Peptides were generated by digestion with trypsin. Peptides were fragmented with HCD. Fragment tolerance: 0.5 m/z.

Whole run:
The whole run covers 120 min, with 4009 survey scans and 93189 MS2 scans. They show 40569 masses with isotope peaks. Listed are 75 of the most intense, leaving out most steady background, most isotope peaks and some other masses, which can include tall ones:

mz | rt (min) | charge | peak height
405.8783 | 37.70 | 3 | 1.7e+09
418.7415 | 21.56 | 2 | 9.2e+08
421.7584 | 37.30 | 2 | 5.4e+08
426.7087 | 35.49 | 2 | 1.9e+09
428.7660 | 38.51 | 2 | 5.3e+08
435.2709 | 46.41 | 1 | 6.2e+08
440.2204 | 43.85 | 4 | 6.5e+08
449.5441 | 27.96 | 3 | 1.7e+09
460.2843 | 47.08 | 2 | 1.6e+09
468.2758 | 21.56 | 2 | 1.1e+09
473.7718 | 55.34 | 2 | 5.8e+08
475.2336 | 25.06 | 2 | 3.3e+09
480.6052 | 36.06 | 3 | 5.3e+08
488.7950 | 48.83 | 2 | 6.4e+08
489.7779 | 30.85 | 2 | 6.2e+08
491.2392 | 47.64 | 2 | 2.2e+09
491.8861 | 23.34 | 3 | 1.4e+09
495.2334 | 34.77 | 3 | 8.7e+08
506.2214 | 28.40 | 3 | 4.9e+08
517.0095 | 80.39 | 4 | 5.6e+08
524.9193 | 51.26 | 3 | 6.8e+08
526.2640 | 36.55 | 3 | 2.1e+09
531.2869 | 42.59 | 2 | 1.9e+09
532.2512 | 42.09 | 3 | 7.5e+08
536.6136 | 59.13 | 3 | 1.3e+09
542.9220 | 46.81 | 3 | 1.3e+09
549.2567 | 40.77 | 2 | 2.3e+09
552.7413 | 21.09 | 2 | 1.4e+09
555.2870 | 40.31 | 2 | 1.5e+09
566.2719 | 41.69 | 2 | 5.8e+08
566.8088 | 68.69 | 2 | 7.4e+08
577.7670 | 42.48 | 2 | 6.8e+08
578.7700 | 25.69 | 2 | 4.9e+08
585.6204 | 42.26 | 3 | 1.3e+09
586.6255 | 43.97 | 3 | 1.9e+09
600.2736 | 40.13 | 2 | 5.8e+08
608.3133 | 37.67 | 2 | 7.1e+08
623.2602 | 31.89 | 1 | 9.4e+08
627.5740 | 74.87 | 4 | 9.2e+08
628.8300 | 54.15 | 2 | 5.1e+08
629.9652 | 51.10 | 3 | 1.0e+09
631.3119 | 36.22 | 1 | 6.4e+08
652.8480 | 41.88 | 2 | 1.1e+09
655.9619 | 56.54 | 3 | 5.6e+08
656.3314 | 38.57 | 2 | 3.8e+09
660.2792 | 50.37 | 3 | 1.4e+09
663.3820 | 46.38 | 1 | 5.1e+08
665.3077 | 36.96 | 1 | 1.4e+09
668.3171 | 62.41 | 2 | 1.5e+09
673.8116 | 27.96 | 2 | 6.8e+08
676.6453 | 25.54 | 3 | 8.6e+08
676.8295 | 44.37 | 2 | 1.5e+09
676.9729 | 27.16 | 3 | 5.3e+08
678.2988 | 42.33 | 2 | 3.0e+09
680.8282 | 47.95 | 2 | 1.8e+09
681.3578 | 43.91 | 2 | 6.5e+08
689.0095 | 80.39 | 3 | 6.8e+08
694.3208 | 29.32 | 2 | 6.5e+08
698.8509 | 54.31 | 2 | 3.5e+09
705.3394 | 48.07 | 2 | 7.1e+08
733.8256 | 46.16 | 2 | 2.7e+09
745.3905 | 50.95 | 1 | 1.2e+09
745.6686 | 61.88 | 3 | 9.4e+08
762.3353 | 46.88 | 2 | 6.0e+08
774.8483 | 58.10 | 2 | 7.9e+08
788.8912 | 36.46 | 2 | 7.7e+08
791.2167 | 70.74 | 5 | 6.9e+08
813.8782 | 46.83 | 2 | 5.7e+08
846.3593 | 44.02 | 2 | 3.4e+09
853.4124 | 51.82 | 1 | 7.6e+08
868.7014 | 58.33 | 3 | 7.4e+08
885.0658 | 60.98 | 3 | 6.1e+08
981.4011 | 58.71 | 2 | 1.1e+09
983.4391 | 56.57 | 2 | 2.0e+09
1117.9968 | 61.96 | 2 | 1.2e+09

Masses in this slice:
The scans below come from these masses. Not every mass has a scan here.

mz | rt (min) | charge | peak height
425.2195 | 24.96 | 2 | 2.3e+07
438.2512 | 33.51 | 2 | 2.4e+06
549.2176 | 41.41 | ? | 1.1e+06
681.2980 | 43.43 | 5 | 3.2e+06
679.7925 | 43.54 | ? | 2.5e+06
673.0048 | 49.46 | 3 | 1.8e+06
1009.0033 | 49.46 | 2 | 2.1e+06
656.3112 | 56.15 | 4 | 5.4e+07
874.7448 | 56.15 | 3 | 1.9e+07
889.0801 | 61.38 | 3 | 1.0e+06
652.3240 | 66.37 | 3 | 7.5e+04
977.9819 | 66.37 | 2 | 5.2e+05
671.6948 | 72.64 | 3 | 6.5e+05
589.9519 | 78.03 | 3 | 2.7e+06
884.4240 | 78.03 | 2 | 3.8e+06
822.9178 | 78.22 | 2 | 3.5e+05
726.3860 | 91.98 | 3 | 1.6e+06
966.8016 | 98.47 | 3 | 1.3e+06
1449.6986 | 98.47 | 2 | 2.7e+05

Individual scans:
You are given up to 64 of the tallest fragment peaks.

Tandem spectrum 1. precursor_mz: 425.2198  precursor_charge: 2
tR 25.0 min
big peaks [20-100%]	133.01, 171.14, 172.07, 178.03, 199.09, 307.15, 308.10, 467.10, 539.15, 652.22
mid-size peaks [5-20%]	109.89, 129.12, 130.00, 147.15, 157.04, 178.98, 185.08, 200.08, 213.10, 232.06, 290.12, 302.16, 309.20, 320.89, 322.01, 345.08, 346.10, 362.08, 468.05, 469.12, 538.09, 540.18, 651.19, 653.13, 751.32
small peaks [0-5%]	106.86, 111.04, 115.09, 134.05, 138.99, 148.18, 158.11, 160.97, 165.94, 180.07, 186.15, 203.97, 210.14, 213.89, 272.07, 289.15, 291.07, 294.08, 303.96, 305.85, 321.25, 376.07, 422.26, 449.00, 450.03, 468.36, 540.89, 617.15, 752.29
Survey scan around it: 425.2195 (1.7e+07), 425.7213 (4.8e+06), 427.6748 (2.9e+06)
Rank 1: VVLAC(cam)C(cam)K (secure)
Ions assigned: 147.15 (y1 +K), 307.15 (y2 +C(cam)), 467.10 (y3 +C(cam)), 538.09 (y4 +A), 651.19 (y5 +L), 199.09 (b2 +VV), 129.12 (y1-18), 289.15 (y2-18), 290.12 (y2-17), 294.08 (b3-18), 171.14 (a2)

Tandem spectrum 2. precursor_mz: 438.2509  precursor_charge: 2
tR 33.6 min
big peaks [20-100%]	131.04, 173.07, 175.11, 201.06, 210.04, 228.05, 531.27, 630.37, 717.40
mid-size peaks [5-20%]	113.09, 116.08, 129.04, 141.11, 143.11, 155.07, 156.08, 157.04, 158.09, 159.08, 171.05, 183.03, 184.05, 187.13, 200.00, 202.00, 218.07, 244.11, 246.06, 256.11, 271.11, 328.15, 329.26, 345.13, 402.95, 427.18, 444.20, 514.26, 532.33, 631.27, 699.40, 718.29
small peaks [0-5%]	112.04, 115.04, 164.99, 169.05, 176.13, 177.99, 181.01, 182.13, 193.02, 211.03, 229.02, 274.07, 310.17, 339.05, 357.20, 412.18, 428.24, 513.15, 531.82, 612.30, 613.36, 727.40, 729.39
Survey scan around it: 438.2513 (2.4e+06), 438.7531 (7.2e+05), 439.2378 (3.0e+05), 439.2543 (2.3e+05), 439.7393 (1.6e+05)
Rank 1: (cam)-TSVSVGLR (probable)
Ions assigned: 175.11 (y1 +R), 444.20 (y4 +VGL), 531.27 (y5 +S), 630.37 (y6 +V), 717.40 (y7 +S), 159.08 (b1 +(cam)-T), 246.06 (b2 +S), 157.04 (y1-18), 158.09 (y1-17), 271.11 (y2-17), 612.30 (y6-18), 699.40 (y7-18), 228.05 (b2-18), 131.04 (a1), 218.07 (a2), 328.15 (y3-17 or b3-17), 345.13 (b3 or y3), 631.27 (y6 M+1), 718.29 (y7 M+1)

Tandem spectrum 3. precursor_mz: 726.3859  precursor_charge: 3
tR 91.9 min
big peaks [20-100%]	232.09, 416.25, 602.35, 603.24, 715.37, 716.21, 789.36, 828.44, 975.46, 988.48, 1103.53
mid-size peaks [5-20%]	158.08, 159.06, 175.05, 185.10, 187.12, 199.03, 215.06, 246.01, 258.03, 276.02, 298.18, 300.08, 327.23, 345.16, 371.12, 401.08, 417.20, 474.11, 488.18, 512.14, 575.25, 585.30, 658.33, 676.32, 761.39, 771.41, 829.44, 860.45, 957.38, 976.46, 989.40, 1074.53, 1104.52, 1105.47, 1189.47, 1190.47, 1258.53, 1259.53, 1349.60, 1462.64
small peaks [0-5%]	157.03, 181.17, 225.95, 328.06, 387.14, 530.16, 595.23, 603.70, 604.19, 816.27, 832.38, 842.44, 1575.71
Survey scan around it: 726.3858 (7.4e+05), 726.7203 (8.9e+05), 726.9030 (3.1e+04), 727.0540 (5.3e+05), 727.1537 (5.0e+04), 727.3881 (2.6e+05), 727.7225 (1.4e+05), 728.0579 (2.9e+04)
Rank 1: KPTFTTIADVDC(cam)LLWAIGR (secure)
Ions assigned: 175.05 (y1 +R), 232.09 (y2 +G), 345.16 (y3 +I), 416.25 (y4 +A), 602.35 (y5 +W), 715.37 (y6 +L), 828.44 (y7 +L), 988.48 (y8 +C(cam)), 1103.53 (y9 +D), 474.11 (b4), 575.25 (b5 +T), 676.32 (b6 +T), 789.36 (b7 +I), 860.45 (b8 +A), 975.46 (b9 +D), 488.18 (b9^2+), 1074.53 (b10 +V), 1189.47 (b11 +D), 595.23 (b11^2+), 1349.60 (b12 +C(cam)), 1462.64 (b13 +L), 1575.71 (b14 +L), 157.03 (y1-18), 158.08 (y1-17), 215.06 (y2-17), 585.30 (y5-17), 658.33 (b6-18), 771.41 (b7-18), 842.44 (b8-18), 957.38 (b9-18), 761.39 (a7), 159.06 (immonium W), 417.20 (y4 M+1), 603.24 (y5 M+1), 716.21 (y6 M+1), 829.44 (y7 M+1), 989.40 (y8 M+1), 1104.52 (y9 M+1), 1190.47 (b11 M+1)

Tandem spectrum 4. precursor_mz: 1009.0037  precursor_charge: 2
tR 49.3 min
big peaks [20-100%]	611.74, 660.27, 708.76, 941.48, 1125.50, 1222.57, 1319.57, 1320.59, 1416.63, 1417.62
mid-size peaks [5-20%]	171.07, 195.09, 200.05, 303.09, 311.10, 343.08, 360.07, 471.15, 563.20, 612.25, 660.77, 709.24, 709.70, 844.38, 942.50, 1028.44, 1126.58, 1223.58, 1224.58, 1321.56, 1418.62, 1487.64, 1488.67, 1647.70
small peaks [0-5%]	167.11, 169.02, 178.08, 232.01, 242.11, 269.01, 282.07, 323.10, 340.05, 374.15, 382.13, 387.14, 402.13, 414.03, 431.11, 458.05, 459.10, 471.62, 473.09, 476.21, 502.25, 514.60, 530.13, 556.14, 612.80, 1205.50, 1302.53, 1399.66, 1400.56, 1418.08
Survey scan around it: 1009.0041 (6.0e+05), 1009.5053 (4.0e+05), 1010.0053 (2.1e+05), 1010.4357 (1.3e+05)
Rank 1: AVAQC(cam)APPPPSPPC(cam)AELVR (secure)
Ions assigned: 387.14 (y3 +LVR), 844.38 (y7), 941.48 (y8 +P), 1028.44 (y9 +S), 514.60 (y9^2+), 1125.50 (y10 +P), 563.20 (y10^2+), 1222.57 (y11 +P), 611.74 (y11^2+), 1319.57 (y12 +P), 660.27 (y12^2+), 1416.63 (y13 +P), 708.76 (y13^2+), 1487.64 (y14 +A), 1647.70 (y15 +C(cam)), 171.07 (b2 +AV), 242.11 (b3 +A), 530.13 (b5 +QC(cam)), 1205.50 (y11-17), 1302.53 (y12-17), 1399.66 (y13-17), 502.25 (a5), 942.50 (y8 M+1), 1126.58 (y10 M+1), 1223.58 (y11 M+1), 1320.59 (y12 M+1), 1400.56 (y13-17 M+1), 1417.62 (y13 M+1), 1488.67 (y14 M+1)

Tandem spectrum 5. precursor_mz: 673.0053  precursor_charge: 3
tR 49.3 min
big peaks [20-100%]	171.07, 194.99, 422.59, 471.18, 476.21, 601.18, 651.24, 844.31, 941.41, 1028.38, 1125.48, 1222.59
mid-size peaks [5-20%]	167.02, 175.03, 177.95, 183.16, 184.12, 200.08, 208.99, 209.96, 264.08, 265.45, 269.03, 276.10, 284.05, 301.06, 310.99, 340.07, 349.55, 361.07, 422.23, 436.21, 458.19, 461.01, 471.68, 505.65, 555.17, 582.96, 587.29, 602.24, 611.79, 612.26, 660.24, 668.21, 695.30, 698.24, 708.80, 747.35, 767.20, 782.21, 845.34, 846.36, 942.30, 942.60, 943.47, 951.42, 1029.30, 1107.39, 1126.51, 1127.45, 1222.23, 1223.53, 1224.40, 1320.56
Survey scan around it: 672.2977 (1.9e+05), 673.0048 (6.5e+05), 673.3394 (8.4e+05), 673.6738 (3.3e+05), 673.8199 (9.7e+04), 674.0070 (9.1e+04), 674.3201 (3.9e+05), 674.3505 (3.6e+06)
Same neutral mass as scan 4, at another charge and at about the same time. Recurring here: that scan's y7, y8, y9, y10, y11, y11^2+, y12^2+ and y13^2+.
Rank 1: AVAQC(cam)APPPPSPPC(cam)AELVR (secure)
Ions assigned: 175.03 (y1 +R), 587.29 (y5), 747.35 (y6 +C(cam)), 844.31 (y7 +P), 941.41 (y8 +P), 471.18 (y8^2+), 1028.38 (y9 +S), 1125.48 (y10 +P), 1222.59 (y11 +P), 611.79 (y11^2+), 660.24 (y12^2+ +P), 708.80 (y13^2+ +P), 171.07 (b2 +AV), 265.45 (b5^2+ +AQC(cam)), 601.18 (b6 +A), 698.24 (b7 +P), 505.65 (y9-18^2+), 651.24 (y12-18^2+), 602.24 (b6 M+1), 845.34 (y7 M+1), 942.30 (y8 M+1), 1029.30 (y9 M+1), 1126.51 (y10 M+1), 1223.53 (y11 M+1)

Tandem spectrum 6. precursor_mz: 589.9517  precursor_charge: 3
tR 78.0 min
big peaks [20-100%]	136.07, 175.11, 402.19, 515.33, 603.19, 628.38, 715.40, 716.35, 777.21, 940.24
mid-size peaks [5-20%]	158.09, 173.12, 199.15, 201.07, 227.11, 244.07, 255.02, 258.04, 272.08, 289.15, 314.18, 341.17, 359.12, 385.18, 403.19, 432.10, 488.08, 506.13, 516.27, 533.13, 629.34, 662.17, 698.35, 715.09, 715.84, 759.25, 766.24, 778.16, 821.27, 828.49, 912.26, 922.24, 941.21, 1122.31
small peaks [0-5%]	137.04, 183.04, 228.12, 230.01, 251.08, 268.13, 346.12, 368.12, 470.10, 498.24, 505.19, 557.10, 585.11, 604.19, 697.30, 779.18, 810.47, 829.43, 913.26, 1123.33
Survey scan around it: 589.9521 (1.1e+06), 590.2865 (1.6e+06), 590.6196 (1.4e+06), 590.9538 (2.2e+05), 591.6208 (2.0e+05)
Rank 1: (carb)-MPC(cam)TEDYLSLILNR (probable)
Ions assigned: 175.11 (y1 +R), 289.15 (y2 +N), 402.19 (y3 +L), 515.33 (y4 +I), 628.38 (y5 +L), 715.40 (y6 +S), 828.49 (y7 +L), 272.08 (b2 +(carb)-MP), 432.10 (b3 +C(cam)), 533.13 (b4 +T), 662.17 (b5 +E), 777.21 (b6 +D), 940.24 (b7 +Y), 158.09 (y1-17), 385.18 (y3-17), 498.24 (y4-17), 698.35 (y6-17), 810.47 (y7-18), 759.25 (b6-18), 922.24 (b7-18), 1122.31 (b9-18), 244.07 (a2), 505.19 (a4), 912.26 (a7), 258.04 (y4^2+ or b4-18^2+), 136.07 (immonium Y), 403.19 (y3 M+1), 516.27 (y4 M+1), 629.34 (y5 M+1), 778.16 (b6 M+1), 829.43 (y7 M+1), 941.21 (b7 M+1), 1123.33 (b9-18 M+1)

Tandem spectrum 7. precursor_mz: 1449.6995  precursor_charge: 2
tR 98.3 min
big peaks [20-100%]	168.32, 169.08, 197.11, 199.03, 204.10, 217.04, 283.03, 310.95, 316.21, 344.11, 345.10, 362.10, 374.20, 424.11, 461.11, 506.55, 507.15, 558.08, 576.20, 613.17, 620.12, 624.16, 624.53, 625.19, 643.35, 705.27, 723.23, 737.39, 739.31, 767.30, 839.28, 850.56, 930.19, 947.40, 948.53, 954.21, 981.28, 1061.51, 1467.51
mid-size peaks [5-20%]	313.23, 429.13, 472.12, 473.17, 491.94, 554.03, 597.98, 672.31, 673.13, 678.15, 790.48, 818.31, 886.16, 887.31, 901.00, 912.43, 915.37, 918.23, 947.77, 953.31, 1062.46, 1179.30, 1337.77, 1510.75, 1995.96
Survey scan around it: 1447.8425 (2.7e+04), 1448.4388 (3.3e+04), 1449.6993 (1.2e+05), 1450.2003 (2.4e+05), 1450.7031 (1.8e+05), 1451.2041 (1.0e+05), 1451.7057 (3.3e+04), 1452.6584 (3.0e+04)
Rank 1: ESYPVFYLFQDGDFENPILYSGAVK (secure)
Ions assigned: 374.20 (y4), 461.11 (y5 +S), 624.16 (y6 +Y), 737.39 (y7 +L), 850.56 (y8 +I), 947.40 (y9 +P), 1061.51 (y10 +N), 1337.77 (y12 +FE), 217.04 (b2 +ES), 576.20 (b5 +YPV), 723.23 (b6 +F), 886.16 (b7 +Y), 1995.96 (y18-17), 199.03 (b2-18), 362.10 (b3-18), 558.08 (b5-18), 705.27 (b6-18), 981.28 (b8-18), 1062.46 (y10 M+1)

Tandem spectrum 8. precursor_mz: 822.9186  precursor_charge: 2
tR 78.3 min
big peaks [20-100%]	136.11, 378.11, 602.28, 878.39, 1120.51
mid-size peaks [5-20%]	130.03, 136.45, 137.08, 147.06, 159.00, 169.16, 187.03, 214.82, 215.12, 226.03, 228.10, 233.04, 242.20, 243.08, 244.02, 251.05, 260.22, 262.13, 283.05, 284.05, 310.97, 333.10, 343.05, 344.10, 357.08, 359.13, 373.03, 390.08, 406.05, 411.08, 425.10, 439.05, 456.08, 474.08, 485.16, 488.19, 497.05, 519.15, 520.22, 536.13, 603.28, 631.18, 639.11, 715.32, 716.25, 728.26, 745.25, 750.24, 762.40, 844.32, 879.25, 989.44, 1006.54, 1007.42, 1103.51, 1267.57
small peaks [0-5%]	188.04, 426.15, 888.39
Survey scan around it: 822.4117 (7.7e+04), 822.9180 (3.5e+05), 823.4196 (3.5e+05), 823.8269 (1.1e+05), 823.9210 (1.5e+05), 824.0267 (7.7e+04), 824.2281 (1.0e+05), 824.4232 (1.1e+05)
Rank 1: VDYFNQYINEVLK (secure)
Ions assigned: 147.06 (y1 +K), 260.22 (y2 +L), 359.13 (y3 +V), 488.19 (y4 +E), 602.28 (y5 +N), 715.32 (y6 +I), 878.39 (y7 +Y), 1006.54 (y8 +Q), 1120.51 (y9 +N), 1267.57 (y10 +F), 215.12 (b2 +VD), 378.11 (b3 +Y), 639.11 (b5 +FN), 130.03 (y1-17), 242.20 (y2-18), 243.08 (y2-17), 989.44 (y8-17), 1103.51 (y9-17), 750.24 (b6-17), 187.03 (a2), 136.11 (immonium Y), 603.28 (y5 M+1), 716.25 (y6 M+1), 879.25 (y7 M+1), 1007.42 (y8 M+1)

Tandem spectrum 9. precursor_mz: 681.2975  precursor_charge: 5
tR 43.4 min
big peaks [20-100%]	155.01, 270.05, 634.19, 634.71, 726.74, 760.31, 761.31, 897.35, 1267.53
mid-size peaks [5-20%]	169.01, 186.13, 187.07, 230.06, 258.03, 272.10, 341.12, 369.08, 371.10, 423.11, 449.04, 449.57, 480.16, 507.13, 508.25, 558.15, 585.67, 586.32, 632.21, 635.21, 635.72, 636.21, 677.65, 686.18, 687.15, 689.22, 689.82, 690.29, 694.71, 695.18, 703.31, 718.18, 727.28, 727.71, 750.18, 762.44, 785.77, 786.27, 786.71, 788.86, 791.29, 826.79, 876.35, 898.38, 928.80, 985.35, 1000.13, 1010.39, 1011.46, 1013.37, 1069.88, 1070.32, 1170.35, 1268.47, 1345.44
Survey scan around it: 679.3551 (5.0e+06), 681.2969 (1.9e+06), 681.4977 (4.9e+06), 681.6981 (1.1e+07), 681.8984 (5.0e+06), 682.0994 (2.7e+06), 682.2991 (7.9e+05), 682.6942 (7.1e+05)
Rank 1: none found

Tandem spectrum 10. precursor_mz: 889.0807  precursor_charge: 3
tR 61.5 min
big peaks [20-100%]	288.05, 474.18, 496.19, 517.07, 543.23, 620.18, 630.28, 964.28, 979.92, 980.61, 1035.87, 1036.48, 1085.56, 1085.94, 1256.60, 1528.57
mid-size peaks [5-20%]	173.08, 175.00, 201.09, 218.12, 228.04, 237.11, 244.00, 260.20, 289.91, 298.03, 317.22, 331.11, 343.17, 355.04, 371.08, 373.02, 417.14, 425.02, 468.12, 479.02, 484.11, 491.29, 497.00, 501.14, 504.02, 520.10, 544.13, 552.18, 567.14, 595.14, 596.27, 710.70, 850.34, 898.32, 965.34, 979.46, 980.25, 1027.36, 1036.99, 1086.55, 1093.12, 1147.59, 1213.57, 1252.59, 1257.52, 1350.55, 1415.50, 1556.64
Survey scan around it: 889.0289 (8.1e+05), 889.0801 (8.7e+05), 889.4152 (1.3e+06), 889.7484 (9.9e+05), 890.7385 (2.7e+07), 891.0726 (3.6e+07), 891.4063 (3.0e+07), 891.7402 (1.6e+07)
Rank 1: (carb)-EDAHVLYSSEAFPTNFRDPEAAR (outside chance)
Ions assigned: 175.00 (y1 +R), 317.22 (y3 +AA), 543.23 (y5 +PE), 710.70 (y12^2+), 898.32 (y16^2+), 979.92 (y17^2+ +Y), 1035.87 (y18^2+ +L), 1085.56 (y19^2+ +V), 173.08 (b1 +(carb)-E), 288.05 (b2 +D), 496.19 (b4 +AH), 595.14 (b5 +V), 298.03 (b5^2+), 1256.60 (y11-17), 331.11 (a3), 468.12 (a4), 497.00 (b4 M+1), 544.13 (y5 M+1), 1257.52 (y11-17 M+1)

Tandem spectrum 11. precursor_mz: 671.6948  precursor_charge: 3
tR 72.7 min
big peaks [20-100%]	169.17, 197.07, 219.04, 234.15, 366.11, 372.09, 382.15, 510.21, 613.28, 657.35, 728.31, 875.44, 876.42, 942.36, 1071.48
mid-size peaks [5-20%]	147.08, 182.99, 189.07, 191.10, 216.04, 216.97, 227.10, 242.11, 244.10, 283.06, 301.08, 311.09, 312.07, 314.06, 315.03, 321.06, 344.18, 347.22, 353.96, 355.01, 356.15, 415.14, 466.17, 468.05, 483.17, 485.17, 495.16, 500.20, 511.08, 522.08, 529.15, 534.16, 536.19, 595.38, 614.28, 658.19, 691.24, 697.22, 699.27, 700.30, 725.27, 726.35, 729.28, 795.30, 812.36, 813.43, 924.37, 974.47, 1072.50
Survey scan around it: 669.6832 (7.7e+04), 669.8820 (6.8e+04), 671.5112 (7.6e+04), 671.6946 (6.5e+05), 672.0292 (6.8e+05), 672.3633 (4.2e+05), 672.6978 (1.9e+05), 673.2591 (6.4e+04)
Rank 1: LKNEGAISEPVFAFYLSK (favoured); alternatively LKNEGALSEPVFAFYLSK (outside chance)
These differ only by I and L, which have the same mass.
Ions assigned under the best match: 147.08 (y1 +K), 234.15 (y2 +S), 347.22 (y3 +L), 510.21 (y4 +Y), 657.35 (y5 +F), 728.31 (y6 +A), 875.44 (y7 +F), 974.47 (y8 +V), 1071.48 (y9 +P), 536.19 (y9^2+), 242.11 (b2 +LK), 485.17 (b4 +NE), 613.28 (b6 +GA), 726.35 (b7 +I), 813.43 (b8 +S), 942.36 (b9 +E), 216.04 (y2-18), 468.05 (b4-17), 511.08 (y4 M+1), 614.28 (b6 M+1), 658.19 (y5 M+1), 729.28 (y6 M+1), 876.42 (y7 M+1), 1072.50 (y9 M+1)

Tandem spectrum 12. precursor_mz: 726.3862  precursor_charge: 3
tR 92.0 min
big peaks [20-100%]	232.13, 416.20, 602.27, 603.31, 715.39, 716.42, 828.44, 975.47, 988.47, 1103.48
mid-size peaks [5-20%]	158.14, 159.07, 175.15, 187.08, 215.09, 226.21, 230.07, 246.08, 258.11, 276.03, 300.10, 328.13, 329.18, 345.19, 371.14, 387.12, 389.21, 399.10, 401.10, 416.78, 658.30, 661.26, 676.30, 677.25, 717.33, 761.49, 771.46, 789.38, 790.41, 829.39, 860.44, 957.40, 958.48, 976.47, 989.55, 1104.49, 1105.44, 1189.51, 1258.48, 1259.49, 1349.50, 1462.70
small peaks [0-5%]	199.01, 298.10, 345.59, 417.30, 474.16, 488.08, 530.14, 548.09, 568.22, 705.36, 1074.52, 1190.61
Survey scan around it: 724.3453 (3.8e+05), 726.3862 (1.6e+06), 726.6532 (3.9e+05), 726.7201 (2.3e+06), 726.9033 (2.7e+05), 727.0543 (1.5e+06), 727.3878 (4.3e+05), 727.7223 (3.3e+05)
Same precursor as scan 3 and at about the same time. Shared peaks include that scan's y2, y3, y4, y5, y6, y7, y8 and y9.
Rank 1: KPTFTTIADVDC(cam)LLWAIGR (secure)
Ions assigned: 175.15 (y1 +R), 232.13 (y2 +G), 345.19 (y3 +I), 416.20 (y4 +A), 602.27 (y5 +W), 715.39 (y6 +L), 828.44 (y7 +L), 988.47 (y8 +C(cam)), 1103.48 (y9 +D), 226.21 (b2 +KP), 474.16 (b4 +TF), 676.30 (b6 +TT), 789.38 (b7 +I), 860.44 (b8 +A), 975.47 (b9 +D), 1074.52 (b10 +V), 1189.51 (b11 +D), 1349.50 (b12 +C(cam)), 1462.70 (b13 +L), 215.09 (y2-17), 328.13 (y3-17), 399.10 (y4-17), 658.30 (b6-18), 771.46 (b7-18), 957.40 (b9-18), 958.48 (b9-17), 159.07 (immonium W), 603.31 (y5 M+1), 677.25 (b6 M+1), 716.42 (y6 M+1), 790.41 (b7 M+1), 829.39 (y7 M+1), 989.55 (y8 M+1), 1104.49 (y9 M+1), 1190.61 (b11 M+1)

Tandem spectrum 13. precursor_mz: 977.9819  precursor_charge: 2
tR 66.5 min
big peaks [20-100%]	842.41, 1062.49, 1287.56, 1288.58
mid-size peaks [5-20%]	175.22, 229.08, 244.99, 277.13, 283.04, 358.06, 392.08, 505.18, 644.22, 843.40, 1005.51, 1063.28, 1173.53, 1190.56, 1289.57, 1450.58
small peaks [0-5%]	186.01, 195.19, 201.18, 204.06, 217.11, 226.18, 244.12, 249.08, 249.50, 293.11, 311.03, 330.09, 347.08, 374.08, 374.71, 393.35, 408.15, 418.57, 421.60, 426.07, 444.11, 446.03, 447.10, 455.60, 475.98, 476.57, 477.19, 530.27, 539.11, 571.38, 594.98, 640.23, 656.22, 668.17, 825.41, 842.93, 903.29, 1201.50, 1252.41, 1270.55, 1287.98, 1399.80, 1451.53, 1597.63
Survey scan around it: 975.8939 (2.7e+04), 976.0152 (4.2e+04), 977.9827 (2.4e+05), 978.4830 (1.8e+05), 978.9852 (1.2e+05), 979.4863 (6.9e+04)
Rank 1: LDEFYPQGYPQSLIER (secure)
Ions assigned: 530.27 (y4), 842.41 (y7 +PQS), 1005.51 (y8 +Y), 1062.49 (y9 +G), 1190.56 (y10 +Q), 1287.56 (y11 +P), 1450.58 (y12 +Y), 229.08 (b2 +LD), 358.06 (b3 +E), 505.18 (b4 +F), 668.17 (b5 +Y), 825.41 (y7-17), 1173.53 (y10-17), 1270.55 (y11-17), 201.18 (a2), 330.09 (a3), 640.23 (a5), 1451.53 (y12 M+1)

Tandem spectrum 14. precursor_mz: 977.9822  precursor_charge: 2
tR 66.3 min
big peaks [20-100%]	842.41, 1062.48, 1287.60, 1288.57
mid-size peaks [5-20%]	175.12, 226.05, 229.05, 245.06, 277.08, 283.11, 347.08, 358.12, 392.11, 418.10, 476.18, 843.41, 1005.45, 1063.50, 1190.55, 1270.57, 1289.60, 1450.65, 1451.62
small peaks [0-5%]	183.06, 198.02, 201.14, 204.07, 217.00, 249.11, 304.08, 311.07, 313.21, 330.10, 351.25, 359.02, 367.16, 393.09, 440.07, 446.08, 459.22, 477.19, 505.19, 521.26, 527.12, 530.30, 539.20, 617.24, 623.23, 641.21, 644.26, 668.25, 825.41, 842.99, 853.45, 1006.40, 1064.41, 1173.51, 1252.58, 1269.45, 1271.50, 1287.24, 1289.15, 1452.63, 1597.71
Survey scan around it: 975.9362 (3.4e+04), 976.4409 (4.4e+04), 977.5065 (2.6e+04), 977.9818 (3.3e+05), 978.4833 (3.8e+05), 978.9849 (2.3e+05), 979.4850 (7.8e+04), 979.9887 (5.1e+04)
The same precursor as scan 13 and at about the same time. Recurring here: that scan's b5, y4, y7, y8, y9, y10, y11 and y12.
Rank 1: LDEFYPQGYPQSLIER (secure)
Ions assigned: 175.12 (y1 +R), 304.08 (y2 +E), 530.30 (y4 +LI), 617.24 (y5 +S), 842.41 (y7 +PQ), 1005.45 (y8 +Y), 1062.48 (y9 +G), 1190.55 (y10 +Q), 1287.60 (y11 +P), 644.26 (y11^2+), 1450.65 (y12 +Y), 1597.71 (y13 +F), 229.05 (b2 +LD), 358.12 (b3 +E), 505.19 (b4 +F), 668.25 (b5 +Y), 825.41 (y7-17), 1173.51 (y10-17), 1270.57 (y11-17), 201.14 (a2), 330.10 (a3), 359.02 (b3 M+1), 1006.40 (y8 M+1), 1063.50 (y9 M+1), 1271.50 (y11-17 M+1), 1288.57 (y11 M+1), 1451.62 (y12 M+1)

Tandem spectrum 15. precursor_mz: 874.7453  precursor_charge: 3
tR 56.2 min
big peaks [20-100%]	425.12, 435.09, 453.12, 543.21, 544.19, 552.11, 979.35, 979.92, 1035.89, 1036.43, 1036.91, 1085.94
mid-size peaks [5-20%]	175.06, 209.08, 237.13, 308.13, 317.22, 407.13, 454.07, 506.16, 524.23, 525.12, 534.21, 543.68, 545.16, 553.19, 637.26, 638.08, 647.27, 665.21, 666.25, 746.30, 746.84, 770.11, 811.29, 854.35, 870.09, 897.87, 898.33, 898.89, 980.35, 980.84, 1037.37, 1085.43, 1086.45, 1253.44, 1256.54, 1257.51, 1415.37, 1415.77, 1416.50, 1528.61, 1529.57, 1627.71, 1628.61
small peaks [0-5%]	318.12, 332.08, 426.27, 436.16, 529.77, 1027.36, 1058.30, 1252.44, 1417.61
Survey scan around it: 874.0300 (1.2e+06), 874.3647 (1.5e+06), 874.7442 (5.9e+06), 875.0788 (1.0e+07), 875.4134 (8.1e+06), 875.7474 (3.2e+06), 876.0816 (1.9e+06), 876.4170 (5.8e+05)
Rank 1: EDAHVLYSSEAFPTNFRDPEAAR (secure)
Ions assigned: 175.06 (y1 +R), 317.22 (y3 +AA), 543.21 (y5 +PE), 746.30 (y13^2+), 854.35 (y15^2+ +SE), 897.87 (y16^2+ +S), 979.92 (y17^2+ +Y), 1036.43 (y18^2+ +L), 1085.94 (y19^2+ +V), 453.12 (b4), 552.11 (b5 +V), 665.21 (b6 +L), 1058.30 (y9-17), 1256.54 (y11-17), 435.09 (b4-18), 534.21 (b5-18), 647.27 (b6-18), 524.23 (a5), 425.12 (a4 or y11^3+), 436.16 (b4-18 M+1), 454.07 (b4 M+1), 553.19 (b5 M+1), 1257.51 (y11-17 M+1)

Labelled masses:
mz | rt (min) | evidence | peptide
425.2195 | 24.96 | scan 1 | VVLAC(cam)C(cam)K
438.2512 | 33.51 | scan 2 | (cam)-TSVSVGLR
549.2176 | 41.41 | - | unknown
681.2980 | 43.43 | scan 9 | unknown
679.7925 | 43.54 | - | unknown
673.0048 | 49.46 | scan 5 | AVAQC(cam)APPPPSPPC(cam)AELVR
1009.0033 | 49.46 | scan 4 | AVAQC(cam)APPPPSPPC(cam)AELVR
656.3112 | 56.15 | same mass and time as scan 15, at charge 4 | EDAHVLYSSEAFPTNFRDPEAAR
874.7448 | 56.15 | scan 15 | EDAHVLYSSEAFPTNFRDPEAAR
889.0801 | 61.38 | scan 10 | (carb)-EDAHVLYSSEAFPTNFRDPEAAR (only a guess)
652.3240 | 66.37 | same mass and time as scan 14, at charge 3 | LDEFYPQGYPQSLIER
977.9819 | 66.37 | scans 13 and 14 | LDEFYPQGYPQSLIER
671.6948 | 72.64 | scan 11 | LKNEGAISEPVFAFYLSK (I or L uncertain)
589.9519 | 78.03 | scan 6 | (carb)-MPC(cam)TEDYLSLILNR
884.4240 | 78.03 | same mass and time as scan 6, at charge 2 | (carb)-MPC(cam)TEDYLSLILNR
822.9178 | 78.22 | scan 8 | VDYFNQYINEVLK
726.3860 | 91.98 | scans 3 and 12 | KPTFTTIADVDC(cam)LLWAIGR
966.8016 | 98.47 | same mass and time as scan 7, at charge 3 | ESYPVFYLFQDGDFENPILYSGAVK
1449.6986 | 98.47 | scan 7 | ESYPVFYLFQDGDFENPILYSGAVK